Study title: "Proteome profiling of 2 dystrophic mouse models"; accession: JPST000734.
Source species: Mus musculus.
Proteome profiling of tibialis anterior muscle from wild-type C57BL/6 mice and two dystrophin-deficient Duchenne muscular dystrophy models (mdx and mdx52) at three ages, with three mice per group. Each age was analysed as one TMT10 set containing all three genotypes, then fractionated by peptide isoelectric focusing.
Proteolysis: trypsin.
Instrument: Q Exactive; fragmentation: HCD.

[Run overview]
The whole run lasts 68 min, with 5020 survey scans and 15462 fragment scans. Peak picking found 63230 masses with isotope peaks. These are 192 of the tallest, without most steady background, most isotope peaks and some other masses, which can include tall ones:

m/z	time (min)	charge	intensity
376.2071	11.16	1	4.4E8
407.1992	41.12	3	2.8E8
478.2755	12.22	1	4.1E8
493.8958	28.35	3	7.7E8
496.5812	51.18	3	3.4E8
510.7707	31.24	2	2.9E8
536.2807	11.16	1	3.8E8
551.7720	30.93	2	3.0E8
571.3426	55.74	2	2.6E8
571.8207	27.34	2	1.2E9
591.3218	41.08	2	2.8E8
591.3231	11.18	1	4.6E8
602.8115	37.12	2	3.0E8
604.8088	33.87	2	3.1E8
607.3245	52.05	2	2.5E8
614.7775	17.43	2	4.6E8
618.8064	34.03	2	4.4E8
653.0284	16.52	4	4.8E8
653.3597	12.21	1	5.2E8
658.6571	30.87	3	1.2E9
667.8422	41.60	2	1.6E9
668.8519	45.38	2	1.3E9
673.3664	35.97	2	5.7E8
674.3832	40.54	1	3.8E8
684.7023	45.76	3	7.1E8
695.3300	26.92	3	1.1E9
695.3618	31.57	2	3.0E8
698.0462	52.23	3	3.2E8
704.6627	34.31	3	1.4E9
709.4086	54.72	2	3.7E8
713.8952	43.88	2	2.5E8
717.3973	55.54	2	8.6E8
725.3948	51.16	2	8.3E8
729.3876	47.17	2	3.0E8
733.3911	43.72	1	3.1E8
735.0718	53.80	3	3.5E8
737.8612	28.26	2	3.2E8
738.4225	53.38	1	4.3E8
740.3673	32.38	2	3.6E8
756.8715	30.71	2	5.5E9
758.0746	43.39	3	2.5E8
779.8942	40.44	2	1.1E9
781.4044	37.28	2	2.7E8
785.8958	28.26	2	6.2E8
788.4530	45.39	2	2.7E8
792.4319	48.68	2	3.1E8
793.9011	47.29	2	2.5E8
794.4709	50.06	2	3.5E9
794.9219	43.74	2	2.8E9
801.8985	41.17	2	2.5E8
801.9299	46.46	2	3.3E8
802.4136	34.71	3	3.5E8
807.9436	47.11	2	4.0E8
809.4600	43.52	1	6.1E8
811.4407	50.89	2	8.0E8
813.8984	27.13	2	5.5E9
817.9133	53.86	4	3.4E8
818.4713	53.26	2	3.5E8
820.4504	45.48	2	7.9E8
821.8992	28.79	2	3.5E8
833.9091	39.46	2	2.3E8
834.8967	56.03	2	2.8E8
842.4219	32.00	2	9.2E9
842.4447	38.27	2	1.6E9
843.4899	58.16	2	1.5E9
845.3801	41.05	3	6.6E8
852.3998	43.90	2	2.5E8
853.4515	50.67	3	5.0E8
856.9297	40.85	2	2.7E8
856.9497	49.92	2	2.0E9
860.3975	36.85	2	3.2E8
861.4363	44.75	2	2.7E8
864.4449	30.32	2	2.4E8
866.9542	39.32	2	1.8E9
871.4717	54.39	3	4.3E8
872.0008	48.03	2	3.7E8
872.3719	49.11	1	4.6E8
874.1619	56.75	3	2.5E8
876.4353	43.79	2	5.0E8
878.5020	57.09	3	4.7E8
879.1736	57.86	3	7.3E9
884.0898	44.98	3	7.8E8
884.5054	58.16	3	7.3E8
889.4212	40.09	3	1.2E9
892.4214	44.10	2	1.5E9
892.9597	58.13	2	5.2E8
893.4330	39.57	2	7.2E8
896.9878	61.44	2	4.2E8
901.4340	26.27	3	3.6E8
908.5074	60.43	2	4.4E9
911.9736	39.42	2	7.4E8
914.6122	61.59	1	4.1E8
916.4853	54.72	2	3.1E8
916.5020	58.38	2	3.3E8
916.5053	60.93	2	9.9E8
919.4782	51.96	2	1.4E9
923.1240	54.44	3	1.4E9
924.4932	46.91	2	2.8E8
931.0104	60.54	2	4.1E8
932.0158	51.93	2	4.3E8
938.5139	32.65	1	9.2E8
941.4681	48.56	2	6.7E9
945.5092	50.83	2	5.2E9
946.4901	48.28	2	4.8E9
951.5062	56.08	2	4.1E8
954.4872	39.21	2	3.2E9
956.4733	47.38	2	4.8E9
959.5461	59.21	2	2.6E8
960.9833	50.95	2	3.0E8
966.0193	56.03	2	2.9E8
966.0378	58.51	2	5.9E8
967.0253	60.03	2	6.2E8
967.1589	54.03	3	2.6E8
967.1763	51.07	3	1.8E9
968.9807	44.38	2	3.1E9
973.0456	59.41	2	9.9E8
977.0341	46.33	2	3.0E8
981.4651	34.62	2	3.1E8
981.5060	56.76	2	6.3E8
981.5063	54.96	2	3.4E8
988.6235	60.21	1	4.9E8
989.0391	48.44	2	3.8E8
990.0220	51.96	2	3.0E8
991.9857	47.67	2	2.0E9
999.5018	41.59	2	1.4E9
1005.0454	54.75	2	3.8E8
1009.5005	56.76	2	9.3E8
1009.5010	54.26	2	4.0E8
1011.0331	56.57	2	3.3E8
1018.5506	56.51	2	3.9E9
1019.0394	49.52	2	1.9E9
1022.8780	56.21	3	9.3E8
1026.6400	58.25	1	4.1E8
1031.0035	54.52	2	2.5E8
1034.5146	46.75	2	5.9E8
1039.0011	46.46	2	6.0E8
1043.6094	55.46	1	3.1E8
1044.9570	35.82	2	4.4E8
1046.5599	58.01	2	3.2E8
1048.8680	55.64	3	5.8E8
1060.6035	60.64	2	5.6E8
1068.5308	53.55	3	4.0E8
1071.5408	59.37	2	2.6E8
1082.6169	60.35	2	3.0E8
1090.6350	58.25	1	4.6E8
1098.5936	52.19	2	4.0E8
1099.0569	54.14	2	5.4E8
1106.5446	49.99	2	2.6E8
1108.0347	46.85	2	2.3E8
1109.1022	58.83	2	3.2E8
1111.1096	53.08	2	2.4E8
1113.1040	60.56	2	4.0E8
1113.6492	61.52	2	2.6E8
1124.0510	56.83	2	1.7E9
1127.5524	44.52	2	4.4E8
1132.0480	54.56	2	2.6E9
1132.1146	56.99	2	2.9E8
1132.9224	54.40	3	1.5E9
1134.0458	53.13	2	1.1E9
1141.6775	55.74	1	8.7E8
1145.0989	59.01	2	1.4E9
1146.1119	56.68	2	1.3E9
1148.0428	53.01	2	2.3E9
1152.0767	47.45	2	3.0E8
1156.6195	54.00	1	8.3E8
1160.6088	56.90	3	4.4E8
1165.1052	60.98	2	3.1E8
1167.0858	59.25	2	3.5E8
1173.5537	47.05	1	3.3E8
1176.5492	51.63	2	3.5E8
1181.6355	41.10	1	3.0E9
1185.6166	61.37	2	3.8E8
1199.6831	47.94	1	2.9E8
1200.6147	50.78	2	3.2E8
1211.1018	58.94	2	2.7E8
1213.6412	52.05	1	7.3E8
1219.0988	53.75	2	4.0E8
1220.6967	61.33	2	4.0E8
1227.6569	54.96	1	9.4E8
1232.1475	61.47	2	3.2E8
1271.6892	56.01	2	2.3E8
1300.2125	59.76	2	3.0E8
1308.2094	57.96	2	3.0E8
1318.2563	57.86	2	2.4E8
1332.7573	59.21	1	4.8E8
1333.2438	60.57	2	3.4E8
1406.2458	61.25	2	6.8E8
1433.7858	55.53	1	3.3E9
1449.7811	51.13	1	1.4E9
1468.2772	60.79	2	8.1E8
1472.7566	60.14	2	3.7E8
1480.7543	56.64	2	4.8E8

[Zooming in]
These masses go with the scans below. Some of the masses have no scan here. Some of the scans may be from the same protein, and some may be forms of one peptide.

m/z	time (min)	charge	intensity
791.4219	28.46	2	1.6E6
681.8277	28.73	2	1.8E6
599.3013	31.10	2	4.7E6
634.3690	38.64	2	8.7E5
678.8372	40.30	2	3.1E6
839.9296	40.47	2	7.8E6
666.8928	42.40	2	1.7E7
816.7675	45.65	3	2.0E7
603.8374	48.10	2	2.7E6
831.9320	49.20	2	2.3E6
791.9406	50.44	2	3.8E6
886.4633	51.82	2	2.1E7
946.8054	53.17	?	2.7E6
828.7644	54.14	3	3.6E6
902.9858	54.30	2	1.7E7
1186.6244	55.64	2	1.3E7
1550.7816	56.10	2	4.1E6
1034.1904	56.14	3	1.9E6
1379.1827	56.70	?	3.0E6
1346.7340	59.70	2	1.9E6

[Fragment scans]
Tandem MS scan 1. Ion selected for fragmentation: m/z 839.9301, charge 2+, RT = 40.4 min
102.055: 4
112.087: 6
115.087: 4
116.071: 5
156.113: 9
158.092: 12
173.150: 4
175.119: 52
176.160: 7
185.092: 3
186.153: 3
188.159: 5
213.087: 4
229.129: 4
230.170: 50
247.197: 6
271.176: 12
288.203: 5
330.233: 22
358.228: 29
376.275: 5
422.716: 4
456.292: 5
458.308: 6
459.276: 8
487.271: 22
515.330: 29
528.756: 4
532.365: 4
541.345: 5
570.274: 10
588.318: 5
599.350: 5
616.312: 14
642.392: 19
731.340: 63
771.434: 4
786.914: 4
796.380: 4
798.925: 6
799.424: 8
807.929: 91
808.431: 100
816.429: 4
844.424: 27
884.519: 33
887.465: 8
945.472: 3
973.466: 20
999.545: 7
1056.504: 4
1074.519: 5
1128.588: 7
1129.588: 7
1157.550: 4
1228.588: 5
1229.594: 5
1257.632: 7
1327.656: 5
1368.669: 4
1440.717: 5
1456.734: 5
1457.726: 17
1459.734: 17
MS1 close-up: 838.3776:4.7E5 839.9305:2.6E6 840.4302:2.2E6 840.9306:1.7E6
Identified fragments: 175.119 -> y1 +R, 288.203 -> y2 +L, 458.308 -> y4 +AV, 358.228 -> b1 +[TMT6plex]-Q, 487.271 -> b2 +E, 616.312 -> b3 +E, 731.340 -> b4 +D, 844.424 -> b5 +L, 973.466 -> b6 +E, 1074.519 -> b7 +T, 158.092 -> y1-NH3, 271.176 -> y2-NH3, 541.345 -> y5-CH4SO, 642.392 -> y6-CH4SO, 771.434 -> y7-CH4SO, 884.519 -> y8-CH4SO, 999.545 -> y9-CH4SO, 1128.588 -> y10-CH4SO, 1257.632 -> y11-CH4SO, 1056.504 -> b7-H2O, 1157.550 -> b8-CH4SO, 1228.588 -> b9-CH4SO, 1327.656 -> b10-CH4SO, 330.233 -> a1, 459.276 -> a2, 588.318 -> a3, 816.429 -> a5, 945.472 -> a6, 807.929 -> parent-CH4SO++, 102.055 -> imm E, 112.087 -> imm R-NH3, 230.170 -> intact tag, 808.431 -> parent-CH4SO++ isotope, 1129.588 -> y10-CH4SO isotope, 1229.594 -> b9-CH4SO isotope
Plausible peptides:
1. [TMT6plex]-QEEDLETM[Oxidation]AVLR	99%
Protein: Optineurin (Optn, Q8K3K8)

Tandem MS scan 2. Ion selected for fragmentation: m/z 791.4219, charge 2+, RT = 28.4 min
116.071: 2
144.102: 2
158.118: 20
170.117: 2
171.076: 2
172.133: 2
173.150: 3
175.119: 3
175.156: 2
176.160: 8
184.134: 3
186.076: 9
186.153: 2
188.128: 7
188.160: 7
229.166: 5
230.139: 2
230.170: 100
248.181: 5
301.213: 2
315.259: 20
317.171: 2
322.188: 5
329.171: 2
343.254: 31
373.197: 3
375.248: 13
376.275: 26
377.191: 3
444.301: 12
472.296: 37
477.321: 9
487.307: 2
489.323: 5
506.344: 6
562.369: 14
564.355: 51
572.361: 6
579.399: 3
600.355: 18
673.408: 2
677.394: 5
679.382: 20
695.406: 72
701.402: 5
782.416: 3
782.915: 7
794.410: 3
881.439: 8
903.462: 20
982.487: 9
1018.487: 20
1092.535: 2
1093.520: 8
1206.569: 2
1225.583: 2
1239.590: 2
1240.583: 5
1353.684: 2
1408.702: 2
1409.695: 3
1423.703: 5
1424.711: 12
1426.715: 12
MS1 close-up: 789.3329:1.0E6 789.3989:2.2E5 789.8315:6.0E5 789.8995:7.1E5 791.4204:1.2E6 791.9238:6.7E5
Identified fragments: 376.275 -> y1 +K[TMT6plex], 477.321 -> y2 +T, 564.355 -> y3 +S, 679.382 -> y4 +D, 794.410 -> y5 +D, 881.439 -> y6 +S, 982.487 -> y7 +T, 1239.590 -> y9 +EQ, 343.254 -> b1 +[TMT6plex]-L, 472.296 -> b2 +E, 600.355 -> b3 +Q, 701.402 -> b4 +T, 903.462 -> b6 +SD, 1018.487 -> b7 +D, 1206.569 -> b9 +ST, 1092.535 -> y8-H2O, 1093.520 -> y8-NH3, 315.259 -> a1, 444.301 -> a2, 572.361 -> a3, 673.408 -> a4, 782.416 -> parent-H2O++, 782.915 -> parent-NH3++, 230.170 -> intact tag
Plausible peptides:
1. [TMT6plex]-LEQTSDDSTK[TMT6plex]	99%
Protein: 5'-nucleotidase (Nt5e, Q61503)

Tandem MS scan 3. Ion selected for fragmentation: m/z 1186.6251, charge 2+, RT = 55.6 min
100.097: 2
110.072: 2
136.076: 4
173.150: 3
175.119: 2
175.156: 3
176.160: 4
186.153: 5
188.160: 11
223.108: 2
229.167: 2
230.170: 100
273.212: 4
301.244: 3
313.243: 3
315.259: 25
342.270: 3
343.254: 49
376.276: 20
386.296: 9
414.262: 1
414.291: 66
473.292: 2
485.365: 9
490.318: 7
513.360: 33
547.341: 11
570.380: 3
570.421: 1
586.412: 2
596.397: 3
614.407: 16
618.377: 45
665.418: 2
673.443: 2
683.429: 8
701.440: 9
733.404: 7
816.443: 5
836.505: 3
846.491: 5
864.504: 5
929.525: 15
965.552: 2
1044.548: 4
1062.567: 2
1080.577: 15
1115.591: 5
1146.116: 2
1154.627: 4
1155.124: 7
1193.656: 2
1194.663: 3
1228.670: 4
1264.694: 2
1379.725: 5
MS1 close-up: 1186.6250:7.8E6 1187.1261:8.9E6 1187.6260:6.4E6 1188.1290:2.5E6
Identified fragments: 376.276 -> y1 +K[TMT6plex], 490.318 -> y2 +N, 547.341 -> y3 +G, 618.377 -> y4 +A, 733.404 -> y5 +D, 343.254 -> b1 +[TMT6plex]-L, 414.291 -> b2 +A, 513.360 -> b3 +V, 614.407 -> b4 +T, 701.440 -> b5 +S, 864.504 -> b6 +Y, 965.552 -> b7 +T, 1080.577 -> b8 +D, 1193.656 -> b9 +I, 1264.694 -> b10 +A, 1379.725 -> b11 +D, 473.292 -> y2-NH3, 816.443 -> y6-CH4SO, 929.525 -> y7-CH4SO, 1044.548 -> y8-CH4SO, 1115.591 -> y9-CH4SO, 1228.670 -> y10-CH4SO, 596.397 -> b4-H2O, 683.429 -> b5-H2O, 846.491 -> b6-H2O, 1062.567 -> b8-H2O, 315.259 -> a1, 386.296 -> a2, 485.365 -> a3, 586.412 -> a4, 673.443 -> a5, 836.505 -> a6, 1154.627 -> parent-CH4SO++, 136.076 -> imm Y, 230.170 -> intact tag, 1155.124 -> parent-CH4SO++ isotope, 1194.663 -> b9 isotope
Plausible peptides:
1. [TMT6plex]-LAVTSYTDIADLM[Oxidation]DAGNK[TMT6plex]	99%
Protein: Kinesin-like protein KIF1B (Kif1b, Q60575)

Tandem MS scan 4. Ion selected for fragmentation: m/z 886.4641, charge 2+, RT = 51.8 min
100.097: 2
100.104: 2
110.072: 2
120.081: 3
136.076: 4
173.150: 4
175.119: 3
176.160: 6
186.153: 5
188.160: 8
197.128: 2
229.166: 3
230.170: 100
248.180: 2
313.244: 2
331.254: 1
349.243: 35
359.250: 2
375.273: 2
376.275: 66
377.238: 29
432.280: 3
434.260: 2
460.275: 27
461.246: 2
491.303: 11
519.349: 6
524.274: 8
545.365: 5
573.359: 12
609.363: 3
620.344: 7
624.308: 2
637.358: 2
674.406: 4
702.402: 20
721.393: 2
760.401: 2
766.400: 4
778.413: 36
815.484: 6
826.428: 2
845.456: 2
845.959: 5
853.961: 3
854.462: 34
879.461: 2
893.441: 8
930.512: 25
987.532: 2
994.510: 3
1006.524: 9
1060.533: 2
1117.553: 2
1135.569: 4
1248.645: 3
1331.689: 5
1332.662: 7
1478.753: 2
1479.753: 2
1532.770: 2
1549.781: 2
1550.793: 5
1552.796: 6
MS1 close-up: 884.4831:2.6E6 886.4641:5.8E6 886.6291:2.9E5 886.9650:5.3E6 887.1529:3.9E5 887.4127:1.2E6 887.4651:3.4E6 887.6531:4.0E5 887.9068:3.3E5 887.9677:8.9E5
Identified fragments: 376.275 -> y1 +K[TMT6plex], 491.303 -> y2 +N[Deamidated], 620.344 -> y3 +E, 721.393 -> y4 +T, 778.413 -> y5 +G, 893.441 -> y6 +D, 1006.524 -> y7 +L, 1135.569 -> y8 +E, 1248.645 -> y9 +I, 377.238 -> b1 +[TMT6plex]-F, 524.274 -> b2 +M[Oxidation], 637.358 -> b3 +I, 766.400 -> b4 +E, 994.510 -> b6 +LD, 359.250 -> y1-NH3, 760.401 -> y5-H2O, 1117.553 -> y8-H2O, 1331.689 -> y10-CH4SO, 460.275 -> b2-CH4SO, 573.359 -> b3-CH4SO, 702.402 -> b4-CH4SO, 815.484 -> b5-CH4SO, 930.512 -> b6-CH4SO, 987.532 -> b7-CH4SO, 349.243 -> a1, 609.363 -> a3, 854.462 -> parent-CH4SO++, 120.081 -> imm F, 230.170 -> intact tag
Plausible peptides:
1. [TMT6plex]-FM[Oxidation]IELDGTEN[Deamidated]K[TMT6plex]	99%
Protein: Beta-enolase (Eno3, P21550)

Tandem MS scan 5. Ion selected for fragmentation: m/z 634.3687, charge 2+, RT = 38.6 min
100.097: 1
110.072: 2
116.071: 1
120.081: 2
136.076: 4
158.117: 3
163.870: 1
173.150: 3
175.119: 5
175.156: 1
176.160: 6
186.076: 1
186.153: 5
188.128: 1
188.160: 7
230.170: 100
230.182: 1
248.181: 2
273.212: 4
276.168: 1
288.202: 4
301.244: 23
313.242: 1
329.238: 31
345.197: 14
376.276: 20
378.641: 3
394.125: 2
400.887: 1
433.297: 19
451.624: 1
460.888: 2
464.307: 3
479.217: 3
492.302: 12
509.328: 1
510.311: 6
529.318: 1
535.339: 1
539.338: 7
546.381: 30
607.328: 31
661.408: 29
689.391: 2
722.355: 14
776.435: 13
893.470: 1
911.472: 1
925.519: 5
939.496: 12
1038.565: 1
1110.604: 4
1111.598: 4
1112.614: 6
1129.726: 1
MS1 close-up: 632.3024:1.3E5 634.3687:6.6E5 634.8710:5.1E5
Identified fragments: 376.276 -> y1 +K[TMT6plex], 433.297 -> y2 +G, 546.381 -> y3 +I, 661.408 -> y4 +D, 776.435 -> y5 +N[Deamidated], 939.496 -> y6 +Y, 329.238 -> b1 +[TMT6plex]-V, 492.302 -> b2 +Y, 607.328 -> b3 +N[Deamidated], 722.355 -> b4 +D, 301.244 -> a1, 464.307 -> a2, 394.125 -> int(YN[Deamidated]D), 136.076 -> imm Y, 230.170 -> intact tag
Plausible peptides:
1. [TMT6plex]-VYN[Deamidated]DIGK[TMT6plex]	99%
Protein: Kinesin-like protein KIF1B (Kif1b, Q60575)

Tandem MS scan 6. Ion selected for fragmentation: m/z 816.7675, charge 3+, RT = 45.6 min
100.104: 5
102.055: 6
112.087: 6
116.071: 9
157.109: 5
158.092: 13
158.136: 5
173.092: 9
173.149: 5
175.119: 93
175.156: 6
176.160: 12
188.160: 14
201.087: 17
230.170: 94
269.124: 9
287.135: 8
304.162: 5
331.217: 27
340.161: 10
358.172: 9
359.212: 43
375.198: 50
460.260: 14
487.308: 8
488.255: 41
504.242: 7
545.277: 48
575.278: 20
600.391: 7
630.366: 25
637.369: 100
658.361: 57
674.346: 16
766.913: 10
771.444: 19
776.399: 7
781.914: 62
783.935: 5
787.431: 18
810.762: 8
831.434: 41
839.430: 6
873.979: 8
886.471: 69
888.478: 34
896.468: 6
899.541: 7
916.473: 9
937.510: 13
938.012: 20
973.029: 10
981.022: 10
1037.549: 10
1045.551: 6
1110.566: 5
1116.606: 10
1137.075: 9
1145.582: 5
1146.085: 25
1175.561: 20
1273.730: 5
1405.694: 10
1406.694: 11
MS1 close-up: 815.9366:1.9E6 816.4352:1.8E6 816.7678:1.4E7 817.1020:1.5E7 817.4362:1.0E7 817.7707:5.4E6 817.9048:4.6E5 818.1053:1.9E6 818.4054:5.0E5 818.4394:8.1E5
Identified fragments: 175.119 -> y1 +R, 304.162 -> y2 +E, 375.198 -> y3 +A, 504.242 -> y4 +E, 575.278 -> y5 +A, 674.346 -> y6 +V, 787.431 -> y7 +I, 916.473 -> y8 +E, 1273.730 -> y9 +K[TMT6plex], 637.369 -> y9++, 781.914 -> y12++ +SSD, 839.430 -> y13++ +D, 981.022 -> y16++ +GII, 1045.551 -> y17++ +E, 359.212 -> b1 +[TMT6plex]-E, 488.255 -> b2 +E, 545.277 -> b3 +G, 658.361 -> b4 +I, 771.444 -> b5 +I, 886.471 -> b6 +D, 1175.561 -> b9 +SSD, 766.913 -> b10++ +K[TMT6plex], 831.434 -> b11++ +E, 937.510 -> b13++ +IV, 973.029 -> b14++ +A, 1037.549 -> b15++ +E, 157.109 -> y1-H2O, 158.092 -> y1-NH3, 287.135 -> y2-NH3, 358.172 -> y3-NH3, 331.217 -> a1, 460.260 -> a2, 630.366 -> a4, 810.762 -> parent-H2O+++, 173.092 -> int(AE-CO), 201.087 -> int(AE), 487.308 -> int(K[TMT6plex]E), 600.391 -> int(K[TMT6plex]EI), 102.055 -> imm E, 112.087 -> imm R-NH3, 230.170 -> intact tag, 938.012 -> b13++ isotope
Plausible peptides:
1. [TMT6plex]-EEGIIDSSDK[TMT6plex]EIVAEAER	99%
Protein: Eukaryotic translation initiation factor 5 (Eif5, P59325)

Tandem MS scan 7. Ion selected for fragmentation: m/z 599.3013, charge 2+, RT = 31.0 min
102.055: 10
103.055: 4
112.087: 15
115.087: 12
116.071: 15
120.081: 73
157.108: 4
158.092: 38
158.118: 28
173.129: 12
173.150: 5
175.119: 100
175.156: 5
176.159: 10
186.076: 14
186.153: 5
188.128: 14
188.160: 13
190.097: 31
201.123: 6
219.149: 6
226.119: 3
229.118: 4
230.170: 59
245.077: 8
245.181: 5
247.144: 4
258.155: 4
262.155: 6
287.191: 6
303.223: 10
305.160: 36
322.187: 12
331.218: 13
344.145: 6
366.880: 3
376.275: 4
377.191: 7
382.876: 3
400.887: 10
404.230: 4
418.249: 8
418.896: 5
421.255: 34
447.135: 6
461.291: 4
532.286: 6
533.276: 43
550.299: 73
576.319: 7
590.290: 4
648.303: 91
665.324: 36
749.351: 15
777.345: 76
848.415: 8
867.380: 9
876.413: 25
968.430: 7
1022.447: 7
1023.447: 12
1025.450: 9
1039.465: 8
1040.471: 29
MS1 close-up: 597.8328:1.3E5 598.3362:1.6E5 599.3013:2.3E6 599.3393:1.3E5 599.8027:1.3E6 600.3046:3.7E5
Identified fragments: 175.119 -> y1 +R, 322.187 -> y2 +F, 421.255 -> y3 +V, 550.299 -> y4 +E, 665.324 -> y5 +D, 867.380 -> y7 +SD, 331.218 -> b1 +[TMT6plex]-T, 418.249 -> b2 +S, 533.276 -> b3 +D, 648.303 -> b4 +D, 777.345 -> b5 +E, 876.413 -> b6 +V, 157.108 -> y1-H2O, 158.092 -> y1-NH3, 305.160 -> y2-NH3, 404.230 -> y3-NH3, 532.286 -> y4-H2O, 303.223 -> a1, 749.351 -> a5, 848.415 -> a6, 590.290 -> parent-H2O++, 201.123 -> int(EV-CO), 219.149 -> int(VF-CO), 229.118 -> int(EV), 245.077 -> int(DE), 247.144 -> int(VF), 344.145 -> int(DEV), 447.135 -> int(SDDE), 102.055 -> imm E, 112.087 -> imm R-NH3, 120.081 -> imm F, 230.170 -> intact tag
Plausible peptides:
1. [TMT6plex]-TSDDEVFR	99%
Protein: Carboxypeptidase D (Cpd, O89001)

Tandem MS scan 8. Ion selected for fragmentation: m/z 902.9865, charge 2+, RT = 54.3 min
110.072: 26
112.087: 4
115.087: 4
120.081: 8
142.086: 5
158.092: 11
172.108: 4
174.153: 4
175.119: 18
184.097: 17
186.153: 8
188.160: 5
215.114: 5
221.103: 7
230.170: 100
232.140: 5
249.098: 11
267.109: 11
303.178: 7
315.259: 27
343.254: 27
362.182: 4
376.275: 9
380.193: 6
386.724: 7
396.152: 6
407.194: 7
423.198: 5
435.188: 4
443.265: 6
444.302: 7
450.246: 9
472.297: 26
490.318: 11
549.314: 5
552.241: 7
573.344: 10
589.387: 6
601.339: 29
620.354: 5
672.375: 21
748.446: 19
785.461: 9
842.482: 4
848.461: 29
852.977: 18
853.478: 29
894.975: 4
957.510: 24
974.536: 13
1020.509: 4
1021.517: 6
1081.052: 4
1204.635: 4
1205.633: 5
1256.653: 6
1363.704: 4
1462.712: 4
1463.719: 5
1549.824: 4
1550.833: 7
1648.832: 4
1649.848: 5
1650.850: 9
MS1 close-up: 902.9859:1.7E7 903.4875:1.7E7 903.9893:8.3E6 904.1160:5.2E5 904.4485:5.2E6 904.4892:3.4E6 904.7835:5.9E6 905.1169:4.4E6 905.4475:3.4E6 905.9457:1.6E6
Identified fragments: 175.119 -> y1 +R, 232.140 -> y2 +G, 303.178 -> y3 +A, 450.246 -> y4 +F, 549.314 -> y5 +V, 620.354 -> y6 +A, 848.461 -> y7 +K[Succinyl], 1020.509 -> y9 +GD, 1204.635 -> y11 +AL, 1462.712 -> y13 +EE, 343.254 -> b1 +[TMT6plex]-I, 472.297 -> b2 +E, 601.339 -> b3 +E, 672.375 -> b4 +A, 785.461 -> b5 +L, 842.482 -> b6 +G, 957.510 -> b7 +D, 1256.653 -> b9 +K[Succinyl]A, 158.092 -> y1-NH3, 215.114 -> y2-NH3, 315.259 -> a1, 444.302 -> a2, 573.344 -> a3, 112.087 -> imm R-NH3, 120.081 -> imm F, 230.170 -> intact tag, 1205.633 -> y11 isotope, 1463.719 -> y13 isotope
Plausible peptides:
1. [TMT6plex]-IEEALGDK[Succinyl]AVFAGR	90%
Protein: Beta-enolase (Eno3, P21550)

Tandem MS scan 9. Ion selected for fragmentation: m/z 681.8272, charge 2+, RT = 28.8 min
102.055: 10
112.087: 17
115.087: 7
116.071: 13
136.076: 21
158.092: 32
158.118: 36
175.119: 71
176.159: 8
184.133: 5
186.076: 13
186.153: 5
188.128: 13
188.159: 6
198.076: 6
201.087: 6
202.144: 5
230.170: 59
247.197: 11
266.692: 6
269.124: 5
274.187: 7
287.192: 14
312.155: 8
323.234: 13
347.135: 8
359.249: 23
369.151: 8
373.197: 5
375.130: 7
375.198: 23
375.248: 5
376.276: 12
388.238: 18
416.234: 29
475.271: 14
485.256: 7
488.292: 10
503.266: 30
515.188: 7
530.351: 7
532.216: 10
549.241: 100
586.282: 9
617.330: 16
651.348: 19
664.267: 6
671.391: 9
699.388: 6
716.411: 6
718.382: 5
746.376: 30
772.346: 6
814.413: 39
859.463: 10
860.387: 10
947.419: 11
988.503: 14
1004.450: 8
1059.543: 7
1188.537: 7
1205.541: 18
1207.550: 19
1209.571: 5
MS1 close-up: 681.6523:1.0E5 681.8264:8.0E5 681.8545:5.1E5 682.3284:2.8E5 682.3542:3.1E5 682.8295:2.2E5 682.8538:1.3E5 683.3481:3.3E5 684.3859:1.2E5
Identified fragments: 175.119 -> y1 +R, 549.241 -> y5, 664.267 -> y6 +D, 860.387 -> y8 +PV, 947.419 -> y9 +S, 287.192 -> b1 +[TMT6plex]-G, 416.234 -> b2 +E, 503.266 -> b3 +S, 699.388 -> b5 +PV, 814.413 -> b6 +D, 1188.537 -> b10, 158.092 -> y1-NH3, 369.151 -> y4-NH3, 532.216 -> y5-NH3, 485.256 -> b3-H2O, 388.238 -> a2, 475.271 -> a3, 671.391 -> a5, 312.155 -> int(PVD), 375.130 -> int(YD[Dehydrated]GG), 102.055 -> imm E, 112.087 -> imm R-NH3, 136.076 -> imm Y, 230.170 -> intact tag
Plausible peptides:
1. [TMT6plex]-GESPVDYD[Dehydrated]GGR	85%
2. other	15%
Protein: Protein disulfide-isomerase A6 (Pdia6, Q922R8)

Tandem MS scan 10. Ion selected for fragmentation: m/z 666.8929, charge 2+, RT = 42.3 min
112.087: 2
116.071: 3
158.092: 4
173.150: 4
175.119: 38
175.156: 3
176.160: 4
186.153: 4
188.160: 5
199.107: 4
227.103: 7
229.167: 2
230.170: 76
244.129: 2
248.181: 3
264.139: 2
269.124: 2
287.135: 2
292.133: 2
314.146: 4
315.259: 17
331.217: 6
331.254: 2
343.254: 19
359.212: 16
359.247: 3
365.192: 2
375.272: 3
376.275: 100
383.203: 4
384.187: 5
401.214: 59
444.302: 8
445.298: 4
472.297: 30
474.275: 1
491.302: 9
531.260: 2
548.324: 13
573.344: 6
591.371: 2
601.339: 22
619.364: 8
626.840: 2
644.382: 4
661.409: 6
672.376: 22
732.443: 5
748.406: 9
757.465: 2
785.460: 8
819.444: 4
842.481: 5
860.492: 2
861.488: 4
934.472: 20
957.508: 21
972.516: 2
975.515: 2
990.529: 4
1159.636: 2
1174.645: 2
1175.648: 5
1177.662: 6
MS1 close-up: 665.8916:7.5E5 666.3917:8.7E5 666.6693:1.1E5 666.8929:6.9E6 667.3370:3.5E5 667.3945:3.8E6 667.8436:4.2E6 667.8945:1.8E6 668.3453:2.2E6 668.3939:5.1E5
Against scan 8, this peptide measures about 472.19 Da lighter. Recurring here: that scan's b1, b2, b3, b4, b5, b6 and b7. Shifted by that mass: scan 8's y7 to 376.275 (y1 here), y9 to 548.324 (y3 here), y11 to 732.443 (y5 here), y13 to 990.529 (y7 here).
Identified fragments: 376.275 -> y1 +K[TMT6plex], 491.302 -> y2 +D, 548.324 -> y3 +G, 661.409 -> y4 +L, 732.443 -> y5 +A, 861.488 -> y6 +E, 990.529 -> y7 +E, 343.254 -> b1 +[TMT6plex]-I, 472.297 -> b2 +E, 601.339 -> b3 +E, 672.376 -> b4 +A, 785.460 -> b5 +L, 842.481 -> b6 +G, 957.508 -> b7 +D, 359.247 -> y1-NH3, 474.275 -> y2-NH3, 644.382 -> y4-NH3, 972.516 -> y7-H2O, 315.259 -> a1, 444.302 -> a2, 573.344 -> a3, 757.465 -> a5, 230.170 -> intact tag
Plausible peptides:
1. [TMT6plex]-IEEALGDK[TMT6plex]	99%
Protein: Beta-enolase (Eno3, P21550)
Probably mixed in: [TMT6plex]-ELFEADPER/2 at m/z 667.84, with 175.119 -> y1, 401.214 -> y3, 619.364 -> b3, 748.406 -> b4, 819.444 -> b5, 934.472 -> b6

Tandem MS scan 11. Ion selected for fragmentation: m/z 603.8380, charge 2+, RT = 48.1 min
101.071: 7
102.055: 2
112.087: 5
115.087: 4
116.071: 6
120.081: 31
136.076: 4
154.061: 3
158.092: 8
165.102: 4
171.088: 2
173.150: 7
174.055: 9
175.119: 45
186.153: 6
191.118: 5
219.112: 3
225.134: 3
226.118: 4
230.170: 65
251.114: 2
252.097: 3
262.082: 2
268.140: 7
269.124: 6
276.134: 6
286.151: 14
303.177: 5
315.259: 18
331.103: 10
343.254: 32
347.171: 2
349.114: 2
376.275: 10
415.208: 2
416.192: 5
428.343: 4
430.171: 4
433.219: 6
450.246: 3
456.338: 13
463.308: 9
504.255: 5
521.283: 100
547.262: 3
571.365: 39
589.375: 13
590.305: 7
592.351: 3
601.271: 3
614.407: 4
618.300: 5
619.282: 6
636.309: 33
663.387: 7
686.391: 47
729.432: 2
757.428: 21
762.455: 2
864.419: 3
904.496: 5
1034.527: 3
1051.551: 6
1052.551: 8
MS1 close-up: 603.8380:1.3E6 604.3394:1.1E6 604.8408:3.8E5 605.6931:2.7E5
Identified fragments: 175.119 -> y1 +R, 303.177 -> y2 +Q, 450.246 -> y3 +F, 521.283 -> y4 +A, 636.309 -> y5 +N[Deamidated], 864.419 -> y7 +LD, 343.254 -> b1 +[TMT6plex]-L, 456.338 -> b2 +L, 571.365 -> b3 +D, 686.391 -> b4 +N[Deamidated], 757.428 -> b5 +A, 904.496 -> b6 +F, 158.092 -> y1-NH3, 286.151 -> y2-NH3, 433.219 -> y3-NH3, 504.255 -> y4-NH3, 619.282 -> y5-NH3, 315.259 -> a1, 428.343 -> a2, 729.432 -> a5, 191.118 -> int(AF-CO), 219.112 -> int(AF), 276.134 -> int(FQ), 347.171 -> int(AFQ), 101.071 -> imm Q, 112.087 -> imm R-NH3, 120.081 -> imm F, 230.170 -> intact tag
Plausible peptides:
1. [TMT6plex]-LLDN[Deamidated]AFQR	99%
Protein: Keratocan (Kera, O35367)

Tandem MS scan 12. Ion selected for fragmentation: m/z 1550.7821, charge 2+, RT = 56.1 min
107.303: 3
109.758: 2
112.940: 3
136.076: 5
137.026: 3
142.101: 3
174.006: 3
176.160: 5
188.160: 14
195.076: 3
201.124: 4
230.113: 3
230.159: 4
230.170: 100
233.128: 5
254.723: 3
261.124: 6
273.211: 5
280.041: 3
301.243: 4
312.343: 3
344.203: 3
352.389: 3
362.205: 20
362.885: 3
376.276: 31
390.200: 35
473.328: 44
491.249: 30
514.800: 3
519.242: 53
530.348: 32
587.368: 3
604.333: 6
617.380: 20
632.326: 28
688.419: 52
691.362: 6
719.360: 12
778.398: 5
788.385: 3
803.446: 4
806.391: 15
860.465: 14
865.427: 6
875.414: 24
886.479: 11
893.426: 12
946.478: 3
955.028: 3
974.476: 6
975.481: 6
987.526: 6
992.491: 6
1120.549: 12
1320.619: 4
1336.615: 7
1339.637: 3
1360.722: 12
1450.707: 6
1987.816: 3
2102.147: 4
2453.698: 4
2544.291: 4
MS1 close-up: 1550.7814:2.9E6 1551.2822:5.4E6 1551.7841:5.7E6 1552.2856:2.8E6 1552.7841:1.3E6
Identified fragments: 376.276 -> y1 +K[TMT6plex], 473.328 -> y2 +P, 530.348 -> y3 +G, 617.380 -> y4 +S, 688.419 -> y5 +A, 803.446 -> y6 +D, 390.200 -> b1 +[TMT6plex]-C[Carbamidomethyl], 519.242 -> b2 +E, 632.326 -> b3 +L, 719.360 -> b4 +S, 806.391 -> b5 +S, 893.426 -> b6 +S, 992.491 -> b7 +V, 1120.549 -> b8 +Q, 1336.615 -> b10 +TD, 886.479 -> y7-CH4SO, 987.526 -> y8-CH4SO, 1360.722 -> y11-CH4SO, 788.385 -> b5-H2O, 875.414 -> b6-H2O, 974.476 -> b7-H2O, 362.205 -> a1, 491.249 -> a2, 604.333 -> a3, 691.362 -> a4, 778.398 -> a5, 865.427 -> a6, 201.124 -> int(LS), 230.113 -> int(QT), 233.128 -> int(PY-CO), 261.124 -> int(PY), 136.076 -> imm Y, 230.170 -> intact tag, 975.481 -> b7-H2O isotope
Plausible peptides:
1. [TMT6plex]-C[Carbamidomethyl]ELSSSVQTDINLPYLTM[Oxidation]DASGPK[TMT6plex]	99%
Protein: Stress-70 protein, mitochondrial (Hspa9, P38647)

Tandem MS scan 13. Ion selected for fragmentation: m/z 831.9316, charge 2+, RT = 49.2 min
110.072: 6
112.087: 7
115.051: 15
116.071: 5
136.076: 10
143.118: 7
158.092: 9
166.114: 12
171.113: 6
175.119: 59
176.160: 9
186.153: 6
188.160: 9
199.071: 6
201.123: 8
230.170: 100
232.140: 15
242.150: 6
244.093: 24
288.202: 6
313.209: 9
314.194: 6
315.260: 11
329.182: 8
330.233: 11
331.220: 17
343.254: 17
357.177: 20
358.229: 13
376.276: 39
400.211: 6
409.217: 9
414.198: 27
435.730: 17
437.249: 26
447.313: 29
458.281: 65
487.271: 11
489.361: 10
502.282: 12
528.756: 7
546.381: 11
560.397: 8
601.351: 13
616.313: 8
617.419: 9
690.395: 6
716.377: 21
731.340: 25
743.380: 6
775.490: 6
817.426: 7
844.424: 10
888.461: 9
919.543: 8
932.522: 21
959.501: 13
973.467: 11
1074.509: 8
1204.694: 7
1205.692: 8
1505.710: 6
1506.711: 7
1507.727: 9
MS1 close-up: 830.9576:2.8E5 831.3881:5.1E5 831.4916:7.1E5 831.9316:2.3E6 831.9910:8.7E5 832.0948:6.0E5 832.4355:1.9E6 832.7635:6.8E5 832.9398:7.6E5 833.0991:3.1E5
Relative to scan 1, this peptide measures about 16.00 Da lighter. Shared peaks include that scan's b2, b3, b4, b5, b6, b7, y1 and y2.
Identified fragments: 175.119 -> y1 +R, 288.202 -> y2 +L, 690.395 -> y6, 932.522 -> y8 +LE, 358.229 -> b1 +[TMT6plex]-Q, 487.271 -> b2 +E, 616.313 -> b3 +E, 731.340 -> b4 +D, 844.424 -> b5 +L, 973.467 -> b6 +E, 1074.509 -> b7 +T, 158.092 -> y1-NH3, 330.233 -> a1, 112.087 -> imm R-NH3, 230.170 -> intact tag
Plausible peptides:
1. [TMT6plex]-QEEDLETMAVLR	99%
Protein: Optineurin (Optn, Q8K3K8)

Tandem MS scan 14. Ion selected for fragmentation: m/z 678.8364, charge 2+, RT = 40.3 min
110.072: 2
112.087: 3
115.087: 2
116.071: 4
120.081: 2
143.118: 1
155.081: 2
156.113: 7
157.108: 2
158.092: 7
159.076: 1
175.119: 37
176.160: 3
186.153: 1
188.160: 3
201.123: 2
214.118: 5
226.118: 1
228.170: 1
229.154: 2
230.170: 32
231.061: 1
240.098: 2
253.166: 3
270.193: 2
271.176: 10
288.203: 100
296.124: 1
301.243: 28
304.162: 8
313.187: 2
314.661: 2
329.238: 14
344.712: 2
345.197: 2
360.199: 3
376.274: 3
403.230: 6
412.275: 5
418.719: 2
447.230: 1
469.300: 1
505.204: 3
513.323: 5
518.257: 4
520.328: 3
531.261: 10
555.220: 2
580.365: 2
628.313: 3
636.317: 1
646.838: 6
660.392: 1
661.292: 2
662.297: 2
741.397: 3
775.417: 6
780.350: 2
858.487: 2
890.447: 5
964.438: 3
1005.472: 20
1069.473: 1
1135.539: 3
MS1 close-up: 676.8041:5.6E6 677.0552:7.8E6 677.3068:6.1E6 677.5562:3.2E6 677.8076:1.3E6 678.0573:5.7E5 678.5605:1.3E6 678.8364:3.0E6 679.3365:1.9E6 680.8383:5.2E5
Identified fragments: 175.119 -> y1 +R, 288.203 -> y2 +I, 403.230 -> y3 +D, 518.257 -> y4 +D, 780.350 -> y6 +FD, 329.238 -> b1 +[TMT6plex]-V, 1069.473 -> b7, 157.108 -> y1-H2O, 158.092 -> y1-NH3, 270.193 -> y2-H2O, 271.176 -> y2-NH3, 964.438 -> y8-CH4SO, 412.275 -> b2-CH4SO, 513.323 -> b3-CH4SO, 660.392 -> b4-CH4SO, 775.417 -> b5-CH4SO, 890.447 -> b6-CH4SO, 1005.472 -> b7-CH4SO, 301.243 -> a1, 646.838 -> parent-CH4SO++, 231.061 -> int(DD), 112.087 -> imm R-NH3, 120.081 -> imm F, 230.170 -> intact tag
Plausible peptides:
1. [TMT6plex]-VM[Oxidation]TFDDDIR	99%
Protein: Armadillo repeat-containing protein 6 (Armc6, Q8BNU0)

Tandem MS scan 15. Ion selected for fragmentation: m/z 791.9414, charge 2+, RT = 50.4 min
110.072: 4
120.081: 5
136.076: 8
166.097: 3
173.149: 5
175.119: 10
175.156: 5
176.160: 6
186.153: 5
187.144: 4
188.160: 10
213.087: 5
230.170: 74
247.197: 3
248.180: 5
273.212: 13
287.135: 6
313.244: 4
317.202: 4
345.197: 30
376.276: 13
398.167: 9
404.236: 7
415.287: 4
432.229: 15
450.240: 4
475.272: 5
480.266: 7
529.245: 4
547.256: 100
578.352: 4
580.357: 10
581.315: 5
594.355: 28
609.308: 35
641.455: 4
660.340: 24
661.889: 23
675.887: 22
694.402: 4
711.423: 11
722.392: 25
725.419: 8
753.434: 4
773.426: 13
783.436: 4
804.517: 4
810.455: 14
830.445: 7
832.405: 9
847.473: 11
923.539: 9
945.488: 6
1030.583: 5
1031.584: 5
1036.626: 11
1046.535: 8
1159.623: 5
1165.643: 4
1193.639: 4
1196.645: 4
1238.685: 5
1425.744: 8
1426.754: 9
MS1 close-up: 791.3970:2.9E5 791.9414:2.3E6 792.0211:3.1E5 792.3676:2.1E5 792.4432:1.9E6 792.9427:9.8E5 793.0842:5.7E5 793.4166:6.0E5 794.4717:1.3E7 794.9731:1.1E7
Identified fragments: 753.434 -> y4, 810.455 -> y5 +G, 923.539 -> y6 +L, 1036.626 -> y7 +I, 1238.685 -> y9 +SD, 345.197 -> b1 +[TMT6plex]-D, 432.229 -> b2 +S, 547.256 -> b3 +D, 660.340 -> b4 +I, 773.426 -> b5 +L, 830.445 -> b6 +G, 594.355 -> b7++ +K[TMT6plex], 675.887 -> b8++ +Y, 725.419 -> b9++ +V, 529.245 -> b3-H2O, 317.202 -> a1, 404.236 -> a2, 415.287 -> int(GK[TMT6plex]), 578.352 -> int(GK[TMT6plex]Y), 641.455 -> int(ILGK[TMT6plex]), 136.076 -> imm Y, 230.170 -> intact tag
Plausible peptides:
1. [TMT6plex]-DSDILGK[TMT6plex]YVD	99%
Protein: 10 kDa heat shock protein, mitochondrial (Hspe1, Q64433)

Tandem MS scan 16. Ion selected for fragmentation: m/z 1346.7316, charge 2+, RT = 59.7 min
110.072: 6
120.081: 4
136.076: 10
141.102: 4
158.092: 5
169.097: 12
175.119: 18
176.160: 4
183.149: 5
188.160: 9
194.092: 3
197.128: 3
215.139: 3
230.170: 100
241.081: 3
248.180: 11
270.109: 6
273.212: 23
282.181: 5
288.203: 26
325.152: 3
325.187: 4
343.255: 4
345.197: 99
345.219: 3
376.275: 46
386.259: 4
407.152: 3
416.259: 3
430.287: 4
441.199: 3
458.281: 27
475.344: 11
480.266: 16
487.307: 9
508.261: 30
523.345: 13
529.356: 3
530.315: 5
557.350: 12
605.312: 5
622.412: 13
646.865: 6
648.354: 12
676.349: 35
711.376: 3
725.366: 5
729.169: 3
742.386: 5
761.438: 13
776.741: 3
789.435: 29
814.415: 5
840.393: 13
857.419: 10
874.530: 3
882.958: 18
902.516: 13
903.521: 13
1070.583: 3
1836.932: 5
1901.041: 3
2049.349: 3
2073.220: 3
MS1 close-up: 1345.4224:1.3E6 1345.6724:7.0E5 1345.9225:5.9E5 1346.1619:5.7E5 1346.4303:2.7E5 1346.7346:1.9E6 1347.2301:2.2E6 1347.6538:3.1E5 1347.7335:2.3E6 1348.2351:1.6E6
Identified fragments: 376.275 -> y1 +K[TMT6plex], 475.344 -> y2 +V, 622.412 -> y3 +F, 345.197 -> b1 +[TMT6plex]-D, 508.261 -> b2 +Y, 605.312 -> b3 +P, 676.349 -> b4 +A, 789.435 -> b5 +L, 902.516 -> b6 +L, 725.366 -> y10-NH3++, 480.266 -> a2, 648.354 -> a4, 761.438 -> a5, 141.102 -> int(PA-CO), 169.097 -> int(PA), 282.181 -> int(PAL), 325.187 -> int(PLN), 120.081 -> imm F, 136.076 -> imm Y, 230.170 -> intact tag, 903.521 -> b6 isotope
Plausible peptides:
1. [TMT6plex]-DYPALLPLNESELEEQFVK[TMT6plex]	99%
Protein: Mitochondrial translation release factor in rescue (Mtrfr, Q80VP5)

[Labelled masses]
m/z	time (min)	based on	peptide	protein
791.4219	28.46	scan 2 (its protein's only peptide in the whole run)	[TMT6plex]-LEQTSDDSTK[TMT6plex]	Nt5e (rests on one peptide)
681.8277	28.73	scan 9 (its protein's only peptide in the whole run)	[TMT6plex]-GESPVDYD[Dehydrated]GGR	Pdia6 (rests on one peptide)
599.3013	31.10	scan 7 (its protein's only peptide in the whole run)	[TMT6plex]-TSDDEVFR	Cpd (rests on one peptide)
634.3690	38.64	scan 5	[TMT6plex]-VYN[Deamidated]DIGK[TMT6plex]	Kif1b
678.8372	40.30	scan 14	[TMT6plex]-VM[Oxidation]TFDDDIR	Armc6
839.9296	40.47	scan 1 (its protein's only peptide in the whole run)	[TMT6plex]-QEEDLETM[Oxidation]AVLR	Optn (rests on one peptide)
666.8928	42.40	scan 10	[TMT6plex]-IEEALGDK[TMT6plex]	Eno3
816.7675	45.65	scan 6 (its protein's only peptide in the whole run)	[TMT6plex]-EEGIIDSSDK[TMT6plex]EIVAEAER	Eif5 (rests on one peptide)
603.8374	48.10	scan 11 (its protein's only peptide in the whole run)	[TMT6plex]-LLDN[Deamidated]AFQR	Kera (rests on one peptide)
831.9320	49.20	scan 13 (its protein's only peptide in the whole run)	[TMT6plex]-QEEDLETMAVLR	Optn (rests on one peptide)
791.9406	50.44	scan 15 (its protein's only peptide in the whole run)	[TMT6plex]-DSDILGK[TMT6plex]YVD	Hspe1 (rests on one peptide)
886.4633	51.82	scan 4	[TMT6plex]-FM[Oxidation]IELDGTEN[Deamidated]K[TMT6plex]	Eno3
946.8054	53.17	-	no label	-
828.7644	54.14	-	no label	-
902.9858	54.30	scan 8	[TMT6plex]-IEEALGDK[Succinyl]AVFAGR	Eno3
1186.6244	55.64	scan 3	[TMT6plex]-LAVTSYTDIADLM[Oxidation]DAGNK[TMT6plex]	Kif1b
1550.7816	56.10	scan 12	[TMT6plex]-C[Carbamidomethyl]ELSSSVQTDINLPYLTM[Oxidation]DASGPK[TMT6plex]	Hspa9
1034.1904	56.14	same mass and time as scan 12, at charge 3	[TMT6plex]-C[Carbamidomethyl]ELSSSVQTDINLPYLTM[Oxidation]DASGPK[TMT6plex]	Hspa9
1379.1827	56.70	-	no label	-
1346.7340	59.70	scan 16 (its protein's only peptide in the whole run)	[TMT6plex]-DYPALLPLNESELEEQFVK[TMT6plex]	Mtrfr (rests on one peptide)

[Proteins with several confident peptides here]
- Scans 3 and 5: 2 peptides of Kinesin-like protein KIF1B (Kif1b, Q60575). These scans cover residues 73-79 and 184-201 of its 1816 residues.
- Scans 4, 8 and 10: 3 peptides of Beta-enolase (Eno3, P21550). These scans cover residues 93-103 and 413-426 of its 434 residues.